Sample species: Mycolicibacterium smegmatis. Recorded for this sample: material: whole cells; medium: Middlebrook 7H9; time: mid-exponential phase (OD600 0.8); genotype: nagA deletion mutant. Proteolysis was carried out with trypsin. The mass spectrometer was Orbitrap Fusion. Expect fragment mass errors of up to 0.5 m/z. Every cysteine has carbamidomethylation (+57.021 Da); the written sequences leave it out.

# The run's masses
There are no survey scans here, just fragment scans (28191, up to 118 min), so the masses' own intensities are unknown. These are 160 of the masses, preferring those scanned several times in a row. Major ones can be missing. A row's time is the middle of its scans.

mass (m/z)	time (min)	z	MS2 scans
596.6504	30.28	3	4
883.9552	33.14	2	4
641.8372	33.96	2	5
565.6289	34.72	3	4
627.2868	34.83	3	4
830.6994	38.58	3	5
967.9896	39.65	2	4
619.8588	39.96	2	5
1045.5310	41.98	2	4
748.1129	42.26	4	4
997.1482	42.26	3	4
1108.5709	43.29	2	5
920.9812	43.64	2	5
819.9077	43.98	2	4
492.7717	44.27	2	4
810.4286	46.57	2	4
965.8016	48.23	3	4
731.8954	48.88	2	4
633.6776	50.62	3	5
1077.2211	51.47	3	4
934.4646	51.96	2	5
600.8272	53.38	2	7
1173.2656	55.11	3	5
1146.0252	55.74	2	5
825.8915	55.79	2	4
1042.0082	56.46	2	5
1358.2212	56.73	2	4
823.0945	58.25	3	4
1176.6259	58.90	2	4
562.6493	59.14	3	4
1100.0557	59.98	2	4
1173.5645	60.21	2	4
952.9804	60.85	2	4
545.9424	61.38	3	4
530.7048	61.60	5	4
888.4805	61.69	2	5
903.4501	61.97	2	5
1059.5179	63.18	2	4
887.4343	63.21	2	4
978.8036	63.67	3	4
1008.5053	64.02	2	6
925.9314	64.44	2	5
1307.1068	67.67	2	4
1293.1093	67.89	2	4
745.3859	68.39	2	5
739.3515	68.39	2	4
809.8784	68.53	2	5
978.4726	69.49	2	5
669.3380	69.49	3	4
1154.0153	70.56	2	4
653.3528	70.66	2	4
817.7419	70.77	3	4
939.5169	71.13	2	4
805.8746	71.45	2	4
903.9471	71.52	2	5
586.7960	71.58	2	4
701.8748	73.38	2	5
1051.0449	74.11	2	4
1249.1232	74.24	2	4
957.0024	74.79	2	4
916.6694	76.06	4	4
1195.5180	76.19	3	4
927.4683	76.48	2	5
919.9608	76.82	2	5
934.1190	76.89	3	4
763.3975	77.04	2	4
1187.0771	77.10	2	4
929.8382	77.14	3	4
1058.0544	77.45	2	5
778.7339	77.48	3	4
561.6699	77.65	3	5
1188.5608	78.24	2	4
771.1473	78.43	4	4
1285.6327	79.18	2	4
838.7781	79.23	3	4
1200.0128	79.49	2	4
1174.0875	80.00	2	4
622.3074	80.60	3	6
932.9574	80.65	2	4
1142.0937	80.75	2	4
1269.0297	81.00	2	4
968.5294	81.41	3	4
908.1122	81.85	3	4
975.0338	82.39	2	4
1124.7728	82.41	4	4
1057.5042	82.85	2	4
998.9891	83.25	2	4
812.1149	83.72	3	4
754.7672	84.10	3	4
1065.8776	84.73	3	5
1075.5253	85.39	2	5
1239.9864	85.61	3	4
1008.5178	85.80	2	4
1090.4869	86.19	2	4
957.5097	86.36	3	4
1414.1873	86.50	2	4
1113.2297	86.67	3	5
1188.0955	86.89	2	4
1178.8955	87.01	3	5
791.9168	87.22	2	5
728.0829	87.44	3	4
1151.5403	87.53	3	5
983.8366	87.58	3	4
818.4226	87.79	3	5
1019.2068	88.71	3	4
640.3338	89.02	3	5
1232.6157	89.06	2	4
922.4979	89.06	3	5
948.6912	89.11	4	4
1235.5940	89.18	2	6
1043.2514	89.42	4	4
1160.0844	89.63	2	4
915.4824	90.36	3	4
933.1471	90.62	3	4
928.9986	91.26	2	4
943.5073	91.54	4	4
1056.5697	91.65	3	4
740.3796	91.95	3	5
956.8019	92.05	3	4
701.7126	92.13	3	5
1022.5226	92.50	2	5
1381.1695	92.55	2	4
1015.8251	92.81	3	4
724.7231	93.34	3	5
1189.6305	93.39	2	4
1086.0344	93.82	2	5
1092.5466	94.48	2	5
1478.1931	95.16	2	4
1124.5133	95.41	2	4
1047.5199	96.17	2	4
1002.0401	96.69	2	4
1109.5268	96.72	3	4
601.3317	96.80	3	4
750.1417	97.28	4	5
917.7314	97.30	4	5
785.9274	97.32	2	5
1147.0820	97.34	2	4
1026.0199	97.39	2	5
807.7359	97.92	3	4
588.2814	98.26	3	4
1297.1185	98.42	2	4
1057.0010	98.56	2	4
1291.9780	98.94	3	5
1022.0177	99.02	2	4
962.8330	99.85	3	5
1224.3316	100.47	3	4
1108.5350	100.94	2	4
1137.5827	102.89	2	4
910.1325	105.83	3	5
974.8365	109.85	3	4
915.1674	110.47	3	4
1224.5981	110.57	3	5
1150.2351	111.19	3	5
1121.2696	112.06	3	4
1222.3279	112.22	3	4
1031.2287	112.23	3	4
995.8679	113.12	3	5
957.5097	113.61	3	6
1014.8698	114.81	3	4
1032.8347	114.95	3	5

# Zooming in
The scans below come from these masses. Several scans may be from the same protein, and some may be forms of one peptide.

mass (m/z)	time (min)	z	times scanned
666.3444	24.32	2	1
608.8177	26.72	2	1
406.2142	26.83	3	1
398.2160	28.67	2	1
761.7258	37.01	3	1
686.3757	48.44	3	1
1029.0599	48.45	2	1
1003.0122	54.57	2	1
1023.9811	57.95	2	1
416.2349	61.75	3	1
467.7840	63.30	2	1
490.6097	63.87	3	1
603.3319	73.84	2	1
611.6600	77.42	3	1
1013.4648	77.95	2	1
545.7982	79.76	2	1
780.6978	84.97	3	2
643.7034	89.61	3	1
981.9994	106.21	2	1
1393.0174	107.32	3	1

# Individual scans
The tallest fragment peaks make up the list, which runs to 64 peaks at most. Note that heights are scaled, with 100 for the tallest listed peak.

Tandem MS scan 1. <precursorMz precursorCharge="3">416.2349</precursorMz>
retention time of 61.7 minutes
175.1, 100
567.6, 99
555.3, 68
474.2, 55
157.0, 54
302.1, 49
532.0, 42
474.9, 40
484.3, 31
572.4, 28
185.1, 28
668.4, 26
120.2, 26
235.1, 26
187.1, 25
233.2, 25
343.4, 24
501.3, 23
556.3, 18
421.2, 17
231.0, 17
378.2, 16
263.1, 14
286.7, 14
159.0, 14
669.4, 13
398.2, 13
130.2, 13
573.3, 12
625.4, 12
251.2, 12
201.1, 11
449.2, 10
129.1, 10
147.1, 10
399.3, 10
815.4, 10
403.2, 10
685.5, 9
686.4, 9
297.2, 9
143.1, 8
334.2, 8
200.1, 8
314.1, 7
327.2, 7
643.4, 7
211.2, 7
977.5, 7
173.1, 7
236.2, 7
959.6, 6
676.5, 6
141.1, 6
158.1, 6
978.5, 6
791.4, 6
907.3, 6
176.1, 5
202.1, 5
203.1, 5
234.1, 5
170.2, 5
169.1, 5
Candidates, best first:
1. IADDFLAGLRR (99%)
Marked peaks: 120.2 [Imm-F] | 157.0 [a2+ or y1-H2O+] | 175.1 [y1+] | 185.1 [b2+] | 251.2 [y4++] | 286.7 [y5++] | 314.1 [y2-NH3+] | 343.4 [y6++] | 474.2 [y8++] | 484.3 [y4-NH3+] | 501.3 [y4+] | 532.0 [y9++] | 567.6 [y10++] | 572.4 [y5+] | 573.3 [y5+ isotope] | 685.5 [y6+]

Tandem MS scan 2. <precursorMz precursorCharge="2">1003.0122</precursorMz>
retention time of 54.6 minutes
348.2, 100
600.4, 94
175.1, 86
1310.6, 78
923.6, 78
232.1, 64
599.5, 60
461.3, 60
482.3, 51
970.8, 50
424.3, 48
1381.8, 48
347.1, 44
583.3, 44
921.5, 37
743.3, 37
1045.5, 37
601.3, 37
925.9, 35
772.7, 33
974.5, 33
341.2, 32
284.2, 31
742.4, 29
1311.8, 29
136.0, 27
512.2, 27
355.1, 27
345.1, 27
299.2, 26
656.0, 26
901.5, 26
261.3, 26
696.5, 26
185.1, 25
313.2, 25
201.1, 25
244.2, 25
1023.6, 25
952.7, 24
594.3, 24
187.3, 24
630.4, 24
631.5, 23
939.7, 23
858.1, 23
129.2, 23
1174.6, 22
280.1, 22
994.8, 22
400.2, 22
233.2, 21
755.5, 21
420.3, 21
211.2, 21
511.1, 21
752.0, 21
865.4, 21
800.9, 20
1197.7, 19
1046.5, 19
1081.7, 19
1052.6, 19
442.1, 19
Candidates, best first:
1. SLM(+15.99)IYAGSNEVQITHVAR (99%)
Marked peaks: 136.0 [Imm-Y] | 175.1 [y1+] | 201.1 [b2+] | 345.1 [y3+] | 348.2 [b3+] | 461.3 [b4+] | 482.3 [y4+] | 583.3 [y5+] | 656.0 [y12++] | 696.5 [y6+] | 923.6 [y8+] | 1052.6 [y9+] | 1310.6 [y12+] | 1381.8 [y13+]

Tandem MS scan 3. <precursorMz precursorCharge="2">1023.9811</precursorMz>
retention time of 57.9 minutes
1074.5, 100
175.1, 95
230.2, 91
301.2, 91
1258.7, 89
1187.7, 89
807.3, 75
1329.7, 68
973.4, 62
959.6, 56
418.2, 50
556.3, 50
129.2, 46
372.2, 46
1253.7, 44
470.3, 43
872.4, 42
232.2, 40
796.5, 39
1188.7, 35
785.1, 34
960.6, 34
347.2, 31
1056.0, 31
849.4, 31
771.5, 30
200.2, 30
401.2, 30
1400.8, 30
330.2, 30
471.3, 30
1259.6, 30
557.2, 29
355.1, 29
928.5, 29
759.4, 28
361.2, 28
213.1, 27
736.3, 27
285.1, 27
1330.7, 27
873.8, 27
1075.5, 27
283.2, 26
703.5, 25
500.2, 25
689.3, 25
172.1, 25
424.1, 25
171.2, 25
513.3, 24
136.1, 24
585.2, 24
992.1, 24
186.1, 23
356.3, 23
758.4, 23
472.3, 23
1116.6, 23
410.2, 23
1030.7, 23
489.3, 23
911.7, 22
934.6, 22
Candidates, best first:
1. TQAAQM(+15.99)AAALTTNSDAFYR (99%)
Marked peaks: 136.1 [Imm-Y] | 175.1 [y1+] | 213.1 [b2-NH3+] | 230.2 [b2+] | 283.2 [b3-H2O+] | 301.2 [b3+] | 355.1 [b4-NH3+] | 372.2 [b4+] | 500.2 [b5+] | 556.3 [y4+] | 758.4 [y6+] | 771.5 [b8-H2O+] | 872.4 [y7+] | 973.4 [y8+] | 1074.5 [y9+] | 1075.5 [y9+ isotope] | 1187.7 [y10+] | 1188.7 [y10+ isotope] | 1258.7 [y11+] | 1259.6 [y11+ isotope] | 1329.7 [y12+] | 1330.7 [y12+ isotope] | 1400.8 [y13+]

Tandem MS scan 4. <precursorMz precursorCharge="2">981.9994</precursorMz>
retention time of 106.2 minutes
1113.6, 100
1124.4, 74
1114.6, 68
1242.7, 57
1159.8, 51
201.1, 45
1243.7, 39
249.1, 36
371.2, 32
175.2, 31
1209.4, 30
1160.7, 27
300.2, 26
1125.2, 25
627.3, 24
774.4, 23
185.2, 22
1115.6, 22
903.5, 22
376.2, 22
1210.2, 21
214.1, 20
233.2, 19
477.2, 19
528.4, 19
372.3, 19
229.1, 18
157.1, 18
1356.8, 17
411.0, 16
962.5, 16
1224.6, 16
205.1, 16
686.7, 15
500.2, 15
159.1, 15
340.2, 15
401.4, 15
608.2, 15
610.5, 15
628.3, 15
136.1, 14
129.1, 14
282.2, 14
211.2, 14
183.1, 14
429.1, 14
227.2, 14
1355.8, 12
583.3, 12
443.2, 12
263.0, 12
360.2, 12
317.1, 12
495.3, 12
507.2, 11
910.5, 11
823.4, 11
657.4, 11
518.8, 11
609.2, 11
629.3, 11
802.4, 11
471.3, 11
Candidates, best first:
1. TM(+15.99)IDMIEPIEFPELLR (70%)
2. TMIDM(+15.99)IEPIEFPELLR (30%)
Marked peaks (best match): 157.1 [y1-H2O+] | 175.2 [y1+] | 249.1 [b2+] | 401.4 [y3+] | 477.2 [b4+] | 608.2 [b5+] | 627.3 [y5+] | 774.4 [y6+] | 903.5 [y7+] | 1113.6 [y9+] | 1114.6 [y9+ isotope] | 1242.7 [y10+] | 1243.7 [y10+ isotope] | 1355.8 [y11+]

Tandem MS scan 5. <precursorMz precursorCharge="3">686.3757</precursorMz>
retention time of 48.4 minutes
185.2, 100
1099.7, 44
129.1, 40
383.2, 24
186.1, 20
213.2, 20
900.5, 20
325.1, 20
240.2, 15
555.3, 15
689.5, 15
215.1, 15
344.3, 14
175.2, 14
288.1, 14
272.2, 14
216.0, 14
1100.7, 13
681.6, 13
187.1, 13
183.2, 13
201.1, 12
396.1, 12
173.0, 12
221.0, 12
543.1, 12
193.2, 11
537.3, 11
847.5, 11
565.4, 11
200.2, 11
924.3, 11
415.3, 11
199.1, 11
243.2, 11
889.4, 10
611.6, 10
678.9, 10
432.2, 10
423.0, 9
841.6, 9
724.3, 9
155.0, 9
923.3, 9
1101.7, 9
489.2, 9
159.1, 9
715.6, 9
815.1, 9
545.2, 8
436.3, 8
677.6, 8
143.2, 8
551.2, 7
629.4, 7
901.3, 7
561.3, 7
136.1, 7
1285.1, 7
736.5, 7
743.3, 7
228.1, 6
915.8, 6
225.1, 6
Candidates, best first:
1. VIESSQEGKPISLAEASAIK (90%)
Marked peaks: 129.1 [y1-H2O+] | 185.2 [a2+] | 213.2 [b2+] | 243.2 [y2-NH3+] | 489.2 [y5+] | 689.5 [y7+] | 815.1 [y16++] | 889.4 [y9+] | 923.3 [y18++] | 1099.7 [y11+] | 1100.7 [y11+ isotope]

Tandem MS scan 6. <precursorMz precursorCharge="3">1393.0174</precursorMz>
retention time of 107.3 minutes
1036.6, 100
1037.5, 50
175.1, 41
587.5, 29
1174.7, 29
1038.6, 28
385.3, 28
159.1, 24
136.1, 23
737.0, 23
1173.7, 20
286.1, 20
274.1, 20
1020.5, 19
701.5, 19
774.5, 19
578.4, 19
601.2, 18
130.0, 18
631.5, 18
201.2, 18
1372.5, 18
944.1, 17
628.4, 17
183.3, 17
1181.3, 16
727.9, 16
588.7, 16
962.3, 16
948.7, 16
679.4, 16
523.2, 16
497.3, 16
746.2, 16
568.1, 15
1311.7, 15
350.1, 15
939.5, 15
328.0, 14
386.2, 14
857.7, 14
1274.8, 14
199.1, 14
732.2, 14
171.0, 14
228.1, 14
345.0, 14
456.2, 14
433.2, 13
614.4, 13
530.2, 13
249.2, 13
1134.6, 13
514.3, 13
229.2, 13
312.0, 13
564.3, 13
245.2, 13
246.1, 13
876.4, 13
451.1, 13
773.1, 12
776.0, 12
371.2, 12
Candidates, best first:
1. VADIDLFDHM(+15.99)NNAVYWTVVEDYLYTHPELLAQPLR (90%)
Marked peaks: 136.1 [Imm-Y] | 159.1 [Imm-W] | 171.0 [b2+] | 175.1 [y1+] | 286.1 [b3+] | 385.3 [y3+] | 514.3 [b5+] | 587.5 [b10++ or y10++] | 701.5 [b12++] | 737.0 [b13++] | 774.5 [b7+] | 776.0 [y13++] | 857.7 [y14++] | 939.5 [y8+] | 1036.6 [y9+] | 1037.5 [y9+ isotope] | 1173.7 [y10+] | 1274.8 [y11+]

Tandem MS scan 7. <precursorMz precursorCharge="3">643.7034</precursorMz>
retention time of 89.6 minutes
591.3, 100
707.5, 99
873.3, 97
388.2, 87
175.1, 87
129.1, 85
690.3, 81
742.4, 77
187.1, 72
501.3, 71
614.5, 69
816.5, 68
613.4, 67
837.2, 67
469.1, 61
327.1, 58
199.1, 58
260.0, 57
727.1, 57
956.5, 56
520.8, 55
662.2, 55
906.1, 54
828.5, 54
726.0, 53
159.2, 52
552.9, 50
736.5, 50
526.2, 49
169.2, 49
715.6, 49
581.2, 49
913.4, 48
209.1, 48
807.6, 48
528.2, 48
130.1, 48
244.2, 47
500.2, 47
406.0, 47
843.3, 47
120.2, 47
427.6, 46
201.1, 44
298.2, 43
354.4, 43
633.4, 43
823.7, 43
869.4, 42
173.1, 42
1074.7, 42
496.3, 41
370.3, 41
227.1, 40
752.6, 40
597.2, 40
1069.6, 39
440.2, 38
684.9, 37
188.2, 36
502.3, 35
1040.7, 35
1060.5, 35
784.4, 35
Candidates, best first:
1. KLWGQEIGQFQLIQLK (99%)
Marked peaks: 120.2 [Imm-F] | 159.2 [Imm-W] | 260.0 [y2+] | 388.2 [y3+] | 501.3 [y4+] | 520.8 [b9++] | 613.4 [b5+] | 614.5 [y5+] | 742.4 [y6+ or b6+] | 1074.7 [y9+]

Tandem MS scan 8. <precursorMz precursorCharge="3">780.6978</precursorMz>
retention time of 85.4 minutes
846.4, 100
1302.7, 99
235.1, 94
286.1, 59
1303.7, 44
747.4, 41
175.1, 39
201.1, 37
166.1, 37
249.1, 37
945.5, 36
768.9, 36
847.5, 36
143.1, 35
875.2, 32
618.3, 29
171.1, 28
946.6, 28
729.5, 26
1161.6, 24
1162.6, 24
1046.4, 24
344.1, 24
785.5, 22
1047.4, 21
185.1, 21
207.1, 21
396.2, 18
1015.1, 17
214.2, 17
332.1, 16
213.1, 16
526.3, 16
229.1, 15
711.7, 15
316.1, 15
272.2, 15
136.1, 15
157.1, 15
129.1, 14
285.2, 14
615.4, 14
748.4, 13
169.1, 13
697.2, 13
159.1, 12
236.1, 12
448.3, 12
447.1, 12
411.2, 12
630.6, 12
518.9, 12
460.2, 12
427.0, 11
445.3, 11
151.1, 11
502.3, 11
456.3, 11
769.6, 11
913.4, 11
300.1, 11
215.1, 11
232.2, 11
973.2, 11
Candidates, best first:
1. TM(+15.99)M(+15.99)PVPDPHPDVFDTGWPLR (90%)
Marked peaks: 157.1 [y1-H2O+] | 159.1 [Imm-W] | 175.1 [y1+] | 249.1 [b2+] | 286.1 [y4++] | 396.2 [b3+] | 729.5 [y6+] | 747.4 [y19+++] | 768.9 [y13++] | 875.2 [y15++] | 973.2 [y17++] | 1046.4 [y18++] | 1302.7 [y11+] | 1303.7 [y11+ isotope]

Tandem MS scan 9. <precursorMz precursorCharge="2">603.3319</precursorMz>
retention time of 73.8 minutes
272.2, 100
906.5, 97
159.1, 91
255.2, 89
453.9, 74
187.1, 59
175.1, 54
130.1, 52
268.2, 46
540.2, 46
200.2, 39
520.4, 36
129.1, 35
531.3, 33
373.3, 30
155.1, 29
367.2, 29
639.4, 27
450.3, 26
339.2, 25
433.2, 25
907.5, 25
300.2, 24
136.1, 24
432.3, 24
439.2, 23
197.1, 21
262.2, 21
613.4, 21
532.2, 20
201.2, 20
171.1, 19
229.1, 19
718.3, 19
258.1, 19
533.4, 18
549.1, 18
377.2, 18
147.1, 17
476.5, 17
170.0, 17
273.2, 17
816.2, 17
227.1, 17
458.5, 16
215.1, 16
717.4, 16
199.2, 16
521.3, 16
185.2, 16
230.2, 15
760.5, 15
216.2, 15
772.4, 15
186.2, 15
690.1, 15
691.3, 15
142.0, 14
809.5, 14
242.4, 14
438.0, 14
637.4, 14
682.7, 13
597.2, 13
Candidates, best first:
1. WLPGLVTYEK (99%)
Marked peaks: 129.1 [y1-H2O+] | 136.1 [Imm-Y] | 147.1 [y1+] | 258.1 [y2-H2O+] | 272.2 [a2+] | 300.2 [b2+] | 439.2 [y3+] | 453.9 [y8++] | 540.2 [y4+] | 639.4 [y5+] | 809.5 [y7+] | 906.5 [y8+] | 907.5 [y8+ isotope]

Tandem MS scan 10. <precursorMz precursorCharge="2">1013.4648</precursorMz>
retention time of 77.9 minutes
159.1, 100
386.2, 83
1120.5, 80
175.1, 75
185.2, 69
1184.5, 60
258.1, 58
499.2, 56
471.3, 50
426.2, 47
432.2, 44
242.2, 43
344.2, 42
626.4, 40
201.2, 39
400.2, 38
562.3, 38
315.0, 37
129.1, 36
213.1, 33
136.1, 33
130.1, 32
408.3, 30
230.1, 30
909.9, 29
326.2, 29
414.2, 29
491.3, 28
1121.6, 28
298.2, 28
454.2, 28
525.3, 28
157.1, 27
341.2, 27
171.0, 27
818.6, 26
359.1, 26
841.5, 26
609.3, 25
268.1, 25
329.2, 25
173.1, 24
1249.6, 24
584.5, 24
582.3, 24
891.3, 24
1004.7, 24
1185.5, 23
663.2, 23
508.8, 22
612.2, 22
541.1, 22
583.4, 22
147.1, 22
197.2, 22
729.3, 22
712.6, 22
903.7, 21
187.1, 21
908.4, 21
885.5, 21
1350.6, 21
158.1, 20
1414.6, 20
Candidates, best first:
1. IGAWAITEPDSGSDAFGGM(+15.99)K (90%)
Marked peaks: 129.1 [y1-H2O+] | 147.1 [y1+] | 159.1 [Imm-W] | 171.0 [b2+] | 242.2 [b3+] | 408.3 [y4+] | 499.2 [b5+] | 609.3 [y6-NH3+] | 612.2 [b6+] | 626.4 [y6+] | 885.5 [y9+] | 1004.7 [parent-H2O++] | 1184.5 [y12+] | 1185.5 [y12+ isotope] | 1414.6 [y14+]

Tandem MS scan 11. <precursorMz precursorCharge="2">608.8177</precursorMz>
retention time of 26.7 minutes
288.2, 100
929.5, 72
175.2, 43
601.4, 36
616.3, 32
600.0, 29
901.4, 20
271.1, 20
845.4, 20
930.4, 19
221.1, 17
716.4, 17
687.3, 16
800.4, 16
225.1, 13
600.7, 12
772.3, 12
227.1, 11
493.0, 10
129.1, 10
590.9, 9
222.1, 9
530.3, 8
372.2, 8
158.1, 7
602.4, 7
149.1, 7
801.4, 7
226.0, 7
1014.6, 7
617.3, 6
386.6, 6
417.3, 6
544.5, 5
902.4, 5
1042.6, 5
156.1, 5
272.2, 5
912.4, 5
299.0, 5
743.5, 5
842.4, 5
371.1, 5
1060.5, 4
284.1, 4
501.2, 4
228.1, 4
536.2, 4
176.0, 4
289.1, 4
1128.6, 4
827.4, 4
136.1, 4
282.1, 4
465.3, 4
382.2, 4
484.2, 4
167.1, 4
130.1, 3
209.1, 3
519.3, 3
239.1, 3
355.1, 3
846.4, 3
Candidates, best first:
1. AGSREDALEIR (99%)
Marked peaks: 129.1 [b2+] | 158.1 [y1-NH3+] | 175.2 [y1+] | 271.1 [y2-NH3+] | 288.2 [y2+] | 372.2 [b4+] | 417.3 [y3+] | 484.2 [b5-NH3+] | 530.3 [y4+] | 600.0 [parent-H2O++] | 601.4 [y5+] | 602.4 [y5+ isotope] | 616.3 [b6+] | 617.3 [b6+ isotope] | 687.3 [b7+] | 716.4 [y6+] | 800.4 [b8+] | 801.4 [b8+ isotope] | 827.4 [y7-H2O+] | 845.4 [y7+] | 846.4 [y7+ isotope] | 901.4 [a9+] | 912.4 [b9-NH3+] | 929.5 [b9+] | 930.4 [b9+ isotope] | 1014.6 [a10+] | 1042.6 [b10+] | 1128.6 [y10-NH3+]

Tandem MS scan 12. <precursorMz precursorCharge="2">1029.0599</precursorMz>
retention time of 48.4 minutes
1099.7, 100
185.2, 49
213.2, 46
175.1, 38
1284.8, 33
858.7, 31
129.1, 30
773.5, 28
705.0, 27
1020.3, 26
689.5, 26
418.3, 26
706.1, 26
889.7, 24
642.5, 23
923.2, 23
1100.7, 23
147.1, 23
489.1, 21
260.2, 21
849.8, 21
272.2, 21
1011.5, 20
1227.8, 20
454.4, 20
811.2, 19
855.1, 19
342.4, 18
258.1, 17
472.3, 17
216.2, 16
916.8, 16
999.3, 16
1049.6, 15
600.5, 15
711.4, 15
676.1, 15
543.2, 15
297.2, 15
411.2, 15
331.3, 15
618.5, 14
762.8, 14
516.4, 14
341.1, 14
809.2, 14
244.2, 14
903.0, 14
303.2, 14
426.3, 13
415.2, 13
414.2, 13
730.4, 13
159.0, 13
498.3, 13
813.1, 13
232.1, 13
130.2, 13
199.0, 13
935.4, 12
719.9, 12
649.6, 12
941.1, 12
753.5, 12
Same neutral mass as scan 5, in a different charge state and at about the same time. Shared peaks include that scan's b2+, y7+, y11+ and y18++.
Candidates, best first:
1. VIESSQEGKPISLAEASAIK (99%)
Marked peaks: 129.1 [y1-H2O+] | 147.1 [y1+] | 185.2 [a2+] | 213.2 [b2+] | 260.2 [y2+] | 331.3 [y3+] | 342.4 [b3+] | 411.2 [b4-H2O+] | 418.3 [y4+] | 498.3 [b5-H2O+] | 516.4 [b5+] | 618.5 [y6+] | 689.5 [y7+] | 773.5 [b7+] | 858.7 [y17++] | 923.2 [y18++] | 1020.3 [parent-H2O++] | 1099.7 [y11+] | 1100.7 [y11+ isotope] | 1227.8 [y12+] | 1284.8 [y13+]

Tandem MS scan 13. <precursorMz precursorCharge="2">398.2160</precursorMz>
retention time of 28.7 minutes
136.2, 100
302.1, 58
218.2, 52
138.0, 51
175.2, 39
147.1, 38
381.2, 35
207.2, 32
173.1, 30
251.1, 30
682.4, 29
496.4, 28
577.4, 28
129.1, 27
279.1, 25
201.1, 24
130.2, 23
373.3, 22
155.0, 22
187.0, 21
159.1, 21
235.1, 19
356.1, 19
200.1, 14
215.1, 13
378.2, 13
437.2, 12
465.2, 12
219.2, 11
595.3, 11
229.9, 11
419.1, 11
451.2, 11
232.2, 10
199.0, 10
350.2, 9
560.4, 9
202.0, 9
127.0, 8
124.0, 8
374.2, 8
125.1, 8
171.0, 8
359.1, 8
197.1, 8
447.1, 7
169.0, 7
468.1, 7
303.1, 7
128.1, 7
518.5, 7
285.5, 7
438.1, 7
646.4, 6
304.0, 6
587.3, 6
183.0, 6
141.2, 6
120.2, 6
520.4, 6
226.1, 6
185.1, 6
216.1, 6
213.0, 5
Candidates, best first:
1. LSVDYAK (99%)
Marked peaks: 129.1 [y1-H2O+] | 136.2 [Imm-Y] | 147.1 [y1+] | 173.1 [a2+] | 200.1 [y2-H2O+] | 201.1 [b2+] | 218.2 [y2+] | 381.2 [y3+] | 496.4 [y4+] | 560.4 [b5-H2O+] | 595.3 [y5+] | 682.4 [y6+]

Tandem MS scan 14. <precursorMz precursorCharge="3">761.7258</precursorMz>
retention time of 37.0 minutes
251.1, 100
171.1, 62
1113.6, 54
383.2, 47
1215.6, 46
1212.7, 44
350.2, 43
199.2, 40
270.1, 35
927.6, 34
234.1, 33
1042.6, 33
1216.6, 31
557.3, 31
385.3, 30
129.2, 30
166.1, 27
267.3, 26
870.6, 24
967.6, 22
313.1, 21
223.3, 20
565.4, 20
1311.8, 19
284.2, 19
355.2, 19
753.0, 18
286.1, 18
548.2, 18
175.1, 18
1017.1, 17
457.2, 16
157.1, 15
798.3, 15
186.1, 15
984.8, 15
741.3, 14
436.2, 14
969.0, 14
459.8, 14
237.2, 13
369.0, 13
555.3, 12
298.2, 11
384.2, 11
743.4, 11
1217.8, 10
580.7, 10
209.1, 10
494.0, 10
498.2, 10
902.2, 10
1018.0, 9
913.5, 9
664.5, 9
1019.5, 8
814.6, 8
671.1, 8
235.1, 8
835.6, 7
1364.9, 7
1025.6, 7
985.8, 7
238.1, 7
Candidates, best first:
1. LHVISGGPHGIPVSHTEEFNR (90%)
Marked peaks: 157.1 [y1-H2O+] | 175.1 [y1+] | 223.3 [a2+ or b4-H2O++] | 251.1 [b2+] | 350.2 [b3+] | 436.2 [y3+] | 548.2 [y4-NH3+] | 565.4 [y4+] | 664.5 [b7+] | 743.4 [b8-H2O+] | 753.0 [y13-H2O++] | 870.6 [a9+] | 902.2 [y17-H2O++] | 967.6 [y18++] | 1017.1 [y19++] | 1019.5 [y8+] | 1215.6 [y10+] | 1216.6 [y10+ isotope]

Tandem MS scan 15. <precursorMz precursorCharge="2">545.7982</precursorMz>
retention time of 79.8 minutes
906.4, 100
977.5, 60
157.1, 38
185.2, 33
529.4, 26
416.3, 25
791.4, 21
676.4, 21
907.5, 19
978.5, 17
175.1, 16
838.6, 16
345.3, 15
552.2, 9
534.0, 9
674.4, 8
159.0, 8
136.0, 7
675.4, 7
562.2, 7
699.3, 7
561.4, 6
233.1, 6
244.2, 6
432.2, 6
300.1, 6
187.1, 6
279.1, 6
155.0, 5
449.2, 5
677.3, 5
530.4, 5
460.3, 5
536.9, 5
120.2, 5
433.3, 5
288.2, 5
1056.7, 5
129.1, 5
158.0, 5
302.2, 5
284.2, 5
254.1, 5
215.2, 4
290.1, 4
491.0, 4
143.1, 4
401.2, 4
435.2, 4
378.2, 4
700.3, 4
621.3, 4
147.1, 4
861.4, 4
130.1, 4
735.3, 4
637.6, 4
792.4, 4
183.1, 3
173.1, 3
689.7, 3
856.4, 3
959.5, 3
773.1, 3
Relative to scan 1, the neutral mass is about 156.10 Da lighter. Shared peaks include that scan's b2+ and y1+. Shifted by that mass: that scan's y4+ to 345.3 (y3+ here), y5+ to 416.3 (y4+ here), y6+ to 529.4 (y5+ here).
Candidates, best first:
1. IADDFLAGLR (99%)
Marked peaks: 120.2 [Imm-F] | 157.1 [a2+ or y1-H2O+] | 175.1 [y1+] | 185.2 [b2+] | 288.2 [y2+] | 300.1 [b3+] | 345.3 [y3+] | 416.3 [y4+] | 529.4 [y5+] | 530.4 [y5+ isotope] | 536.9 [parent-H2O++] | 562.2 [b5+] | 675.4 [b6+] | 676.4 [y6+] | 677.3 [y6+ isotope] | 791.4 [y7+] | 792.4 [y7+ isotope] | 906.4 [y8+] | 907.5 [y8+ isotope] | 959.5 [y9-H2O+] | 977.5 [y9+] | 978.5 [y9+ isotope]

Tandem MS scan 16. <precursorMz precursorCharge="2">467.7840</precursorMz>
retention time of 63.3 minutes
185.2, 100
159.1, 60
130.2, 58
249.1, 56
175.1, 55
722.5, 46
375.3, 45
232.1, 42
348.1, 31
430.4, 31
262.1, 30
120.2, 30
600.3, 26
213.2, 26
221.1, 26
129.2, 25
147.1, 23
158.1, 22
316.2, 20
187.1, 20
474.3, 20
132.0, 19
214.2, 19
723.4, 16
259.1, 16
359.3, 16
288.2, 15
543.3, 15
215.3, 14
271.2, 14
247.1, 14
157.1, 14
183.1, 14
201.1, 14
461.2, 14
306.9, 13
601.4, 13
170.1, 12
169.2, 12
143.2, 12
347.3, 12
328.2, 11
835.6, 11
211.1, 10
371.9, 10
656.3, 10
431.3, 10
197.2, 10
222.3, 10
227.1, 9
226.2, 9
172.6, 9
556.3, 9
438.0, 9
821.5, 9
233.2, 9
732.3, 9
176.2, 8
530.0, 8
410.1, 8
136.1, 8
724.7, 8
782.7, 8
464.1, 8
Candidates, best first:
1. VLTFVLDK (99%)
Marked peaks: 120.2 [Imm-F] | 130.2 [y1-NH3+] | 147.1 [y1+] | 185.2 [a2+] | 213.2 [b2+] | 262.1 [y2+] | 375.3 [y3+] | 474.3 [y4+] | 722.5 [y6+] | 723.4 [y6+ isotope] | 835.6 [y7+]

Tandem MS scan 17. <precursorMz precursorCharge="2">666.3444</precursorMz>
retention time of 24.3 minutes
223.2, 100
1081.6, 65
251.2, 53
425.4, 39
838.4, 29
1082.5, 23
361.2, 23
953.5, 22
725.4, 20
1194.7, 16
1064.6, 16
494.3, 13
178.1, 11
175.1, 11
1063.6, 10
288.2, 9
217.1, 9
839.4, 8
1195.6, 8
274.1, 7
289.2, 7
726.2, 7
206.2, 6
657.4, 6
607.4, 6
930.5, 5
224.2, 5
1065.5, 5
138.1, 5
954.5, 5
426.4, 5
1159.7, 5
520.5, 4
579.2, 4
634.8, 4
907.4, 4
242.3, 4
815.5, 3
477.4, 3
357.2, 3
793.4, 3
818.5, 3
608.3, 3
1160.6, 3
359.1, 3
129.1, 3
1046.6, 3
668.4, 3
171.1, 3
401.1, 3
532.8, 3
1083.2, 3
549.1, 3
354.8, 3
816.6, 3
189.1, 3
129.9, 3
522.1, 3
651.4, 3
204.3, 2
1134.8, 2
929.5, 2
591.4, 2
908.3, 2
Candidates, best first:
1. HIQDIGQDHLR (99%)
Marked peaks: 175.1 [y1+] | 223.2 [a2+] | 251.2 [b2+] | 288.2 [y2+] | 361.2 [b3-H2O+] | 425.4 [y3+] | 426.4 [y3+ isotope] | 494.3 [b4+] | 607.4 [b5+] | 651.4 [y5-NH3+] | 657.4 [parent-H2O++] | 668.4 [y5+] | 725.4 [y6+] | 726.2 [y6+ isotope] | 838.4 [y7+] | 839.4 [y7+ isotope] | 907.4 [b8+] | 908.3 [b8+ isotope] | 953.5 [y8+] | 954.5 [y8+ isotope] | 1063.6 [y9-H2O+] | 1064.6 [y9-NH3+] | 1065.5 [y9-NH3+ isotope] | 1081.6 [y9+] | 1082.5 [y9+ isotope] | 1194.7 [y10+] | 1195.6 [y10+ isotope]

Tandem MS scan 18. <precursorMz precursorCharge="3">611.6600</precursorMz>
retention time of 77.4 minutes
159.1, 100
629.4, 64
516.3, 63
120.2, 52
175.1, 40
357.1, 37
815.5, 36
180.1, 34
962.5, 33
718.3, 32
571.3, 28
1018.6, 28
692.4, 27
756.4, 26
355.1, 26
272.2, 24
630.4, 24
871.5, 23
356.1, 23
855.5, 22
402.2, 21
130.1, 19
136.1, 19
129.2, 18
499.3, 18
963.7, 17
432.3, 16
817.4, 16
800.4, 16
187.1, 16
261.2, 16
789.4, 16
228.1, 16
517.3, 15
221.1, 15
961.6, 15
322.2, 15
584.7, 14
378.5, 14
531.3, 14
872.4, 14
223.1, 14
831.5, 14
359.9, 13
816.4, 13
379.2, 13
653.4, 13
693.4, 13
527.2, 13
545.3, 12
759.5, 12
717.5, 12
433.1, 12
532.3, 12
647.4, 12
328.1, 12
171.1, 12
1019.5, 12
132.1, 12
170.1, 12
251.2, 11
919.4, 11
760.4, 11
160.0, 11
Candidates, best first:
1. KGGLVESEAFWININR (99%)
Marked peaks: 120.2 [Imm-F] | 159.1 [Imm-W] | 175.1 [y1+] | 272.2 [y2-NH3+] | 402.2 [y3+] | 499.3 [y4-NH3+] | 516.3 [y4+] | 629.4 [y5+] | 630.4 [y5+ isotope] | 653.4 [b7-H2O+] | 800.4 [b8+] | 815.5 [y6+] | 816.4 [y6+ isotope] | 871.5 [b9+] | 872.4 [b9+ isotope] | 962.5 [y7+] | 963.7 [y7+ isotope] | 1018.6 [b10+] | 1019.5 [b10+ isotope]

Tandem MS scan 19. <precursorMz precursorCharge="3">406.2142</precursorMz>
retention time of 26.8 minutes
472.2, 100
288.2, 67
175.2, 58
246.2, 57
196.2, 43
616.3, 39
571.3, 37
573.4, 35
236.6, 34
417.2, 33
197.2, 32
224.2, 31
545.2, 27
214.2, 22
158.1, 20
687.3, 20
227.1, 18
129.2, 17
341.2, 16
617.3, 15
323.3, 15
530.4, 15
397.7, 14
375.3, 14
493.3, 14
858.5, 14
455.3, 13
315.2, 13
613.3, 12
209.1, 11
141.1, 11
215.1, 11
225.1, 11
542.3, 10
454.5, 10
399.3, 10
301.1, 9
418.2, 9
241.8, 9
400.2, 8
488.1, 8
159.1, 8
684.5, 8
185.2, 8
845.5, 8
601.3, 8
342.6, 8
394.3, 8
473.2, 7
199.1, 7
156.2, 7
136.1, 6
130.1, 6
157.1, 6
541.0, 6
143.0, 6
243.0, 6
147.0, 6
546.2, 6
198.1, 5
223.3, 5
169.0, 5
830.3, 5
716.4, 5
The same neutral mass as scan 11, at another charge and at about the same time. The peaks in common include that scan's b7+, y1+, y2+, y3+, y4+, y5+, y6+ and y7+.
Candidates, best first:
1. AGSREDALEIR (99%)
Marked peaks: 129.2 [b2+] | 158.1 [y1-NH3+] | 175.2 [y1+] | 209.1 [y3++] | 288.2 [y2+] | 301.1 [y5++] | 399.3 [y3-H2O+] | 417.2 [y3+] | 418.2 [y3+ isotope] | 530.4 [y4+] | 545.2 [y9++] | 573.4 [y10++] | 601.3 [y5+] | 616.3 [b6+] | 617.3 [b6+ isotope] | 687.3 [b7+] | 716.4 [y6+] | 845.5 [y7+]

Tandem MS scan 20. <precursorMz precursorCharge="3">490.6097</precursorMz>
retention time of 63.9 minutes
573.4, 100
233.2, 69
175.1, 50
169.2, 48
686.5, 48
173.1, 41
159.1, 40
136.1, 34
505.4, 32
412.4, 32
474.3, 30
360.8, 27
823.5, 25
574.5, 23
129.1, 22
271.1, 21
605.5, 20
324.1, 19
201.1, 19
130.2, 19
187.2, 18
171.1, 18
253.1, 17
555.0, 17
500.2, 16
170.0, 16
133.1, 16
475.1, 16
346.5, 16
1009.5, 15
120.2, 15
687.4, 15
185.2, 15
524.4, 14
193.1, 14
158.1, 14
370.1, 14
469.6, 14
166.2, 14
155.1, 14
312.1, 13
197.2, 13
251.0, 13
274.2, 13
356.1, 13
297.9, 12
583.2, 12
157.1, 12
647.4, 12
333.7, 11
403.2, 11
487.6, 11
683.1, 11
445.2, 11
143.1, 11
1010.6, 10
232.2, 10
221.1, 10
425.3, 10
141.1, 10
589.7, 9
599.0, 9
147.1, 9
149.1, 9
Candidates, best first:
1. M(+15.99)ITVADHIVSVLR (99%)
Marked peaks: 157.1 [y1-H2O+] | 158.1 [y1-NH3+] | 175.1 [y1+] | 233.2 [a2+] | 271.1 [y2-NH3+] | 324.1 [b6++] | 412.4 [y7++] | 474.3 [y4+] | 505.4 [y9++] | 555.0 [y10++] | 573.4 [y5+] | 574.5 [y5+ isotope] | 605.5 [y11++] | 647.4 [b6+] | 686.5 [y6+] | 687.4 [y6+ isotope] | 823.5 [y7+] | 1009.5 [y9+] | 1010.6 [y9+ isotope]

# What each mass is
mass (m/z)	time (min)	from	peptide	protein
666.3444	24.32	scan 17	HIQDIGQDHLR	Acyl-ACP thioesterase superfamily protein (A0QQX4)
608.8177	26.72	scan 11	AGSREDALEIR	Acyl-ACP thioesterase superfamily protein (A0QQX4)
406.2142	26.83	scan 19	AGSREDALEIR	Acyl-ACP thioesterase superfamily protein (A0QQX4)
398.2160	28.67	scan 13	LSVDYAK	Acyl-CoA dehydrogenase (A0QYT7)
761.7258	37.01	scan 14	LHVISGGPHGIPVSHTEEFNR	Non-heme bromoperoxidase BPO-A2 (A0R1C9)
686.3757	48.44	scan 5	VIESSQEGKPISLAEASAIK	Acyl-CoA dehydrogenase (A0QYT7)
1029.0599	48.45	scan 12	VIESSQEGKPISLAEASAIK	Acyl-CoA dehydrogenase (A0QYT7)
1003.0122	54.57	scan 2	SLM(+15.99)IYAGSNEVQITHVAR	Acyl-CoA dehydrogenase (A0QYT7)
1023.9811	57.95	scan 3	TQAAQM(+15.99)AAALTTNSDAFYR	Non-heme bromoperoxidase BPO-A2 (A0R1C9)
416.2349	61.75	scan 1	IADDFLAGLRR	Acyl-ACP thioesterase superfamily protein (A0QQX4)
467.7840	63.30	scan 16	VLTFVLDK	Acyl-CoA dehydrogenase (A0QYT7)
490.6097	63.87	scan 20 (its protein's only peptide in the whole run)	M(+15.99)ITVADHIVSVLR	poxB (rests on one peptide)
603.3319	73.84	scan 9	WLPGLVTYEK	Acyl-CoA dehydrogenase (A0QYT7)
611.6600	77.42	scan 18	KGGLVESEAFWININR	Acyl-ACP thioesterase superfamily protein (A0QQX4)
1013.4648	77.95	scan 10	IGAWAITEPDSGSDAFGGM(+15.99)K	Acyl-CoA dehydrogenase (A0QYT7)
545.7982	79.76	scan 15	IADDFLAGLR	Acyl-ACP thioesterase superfamily protein (A0QQX4)
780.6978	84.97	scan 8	TM(+15.99)M(+15.99)PVPDPHPDVFDTGWPLR	Acyl-ACP thioesterase superfamily protein (A0QQX4)
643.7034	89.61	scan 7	KLWGQEIGQFQLIQLK	Acyl-CoA dehydrogenase (A0QYT7)
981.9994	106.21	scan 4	TM(+15.99)IDMIEPIEFPELLR (site uncertain)	Acyl-ACP thioesterase superfamily protein (A0QQX4)
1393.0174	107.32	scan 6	VADIDLFDHM(+15.99)NNAVYWTVVEDYLYTHPELLAQPLR	Acyl-ACP thioesterase superfamily protein (A0QQX4)

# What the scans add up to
- Scans 1, 4, 6, 8, 11, 15, 17, 18 and 19: 8 peptides of Acyl-ACP thioesterase superfamily protein (MSMEG_0909, A0QQX4). These scans cover residues 24-43, 61-71, 87-102, 125-140, 148-158, 173-183 and 189-223 of its 282 residues.
- Scans 2, 5, 7, 9, 10, 12, 13 and 16: 7 peptides of Acyl-CoA dehydrogenase (MSMEG_3783, A0QYT7). These scans cover residues 131-160, 207-214, 291-297, 300-315, 333-352 and 390-407 of its 411 residues.
- Scans 3 and 14: 2 peptides of Non-heme bromoperoxidase BPO-A2 (MSMEG_4707, A0R1C9). These scans cover residues 145-163 and 250-270 of its 284 residues.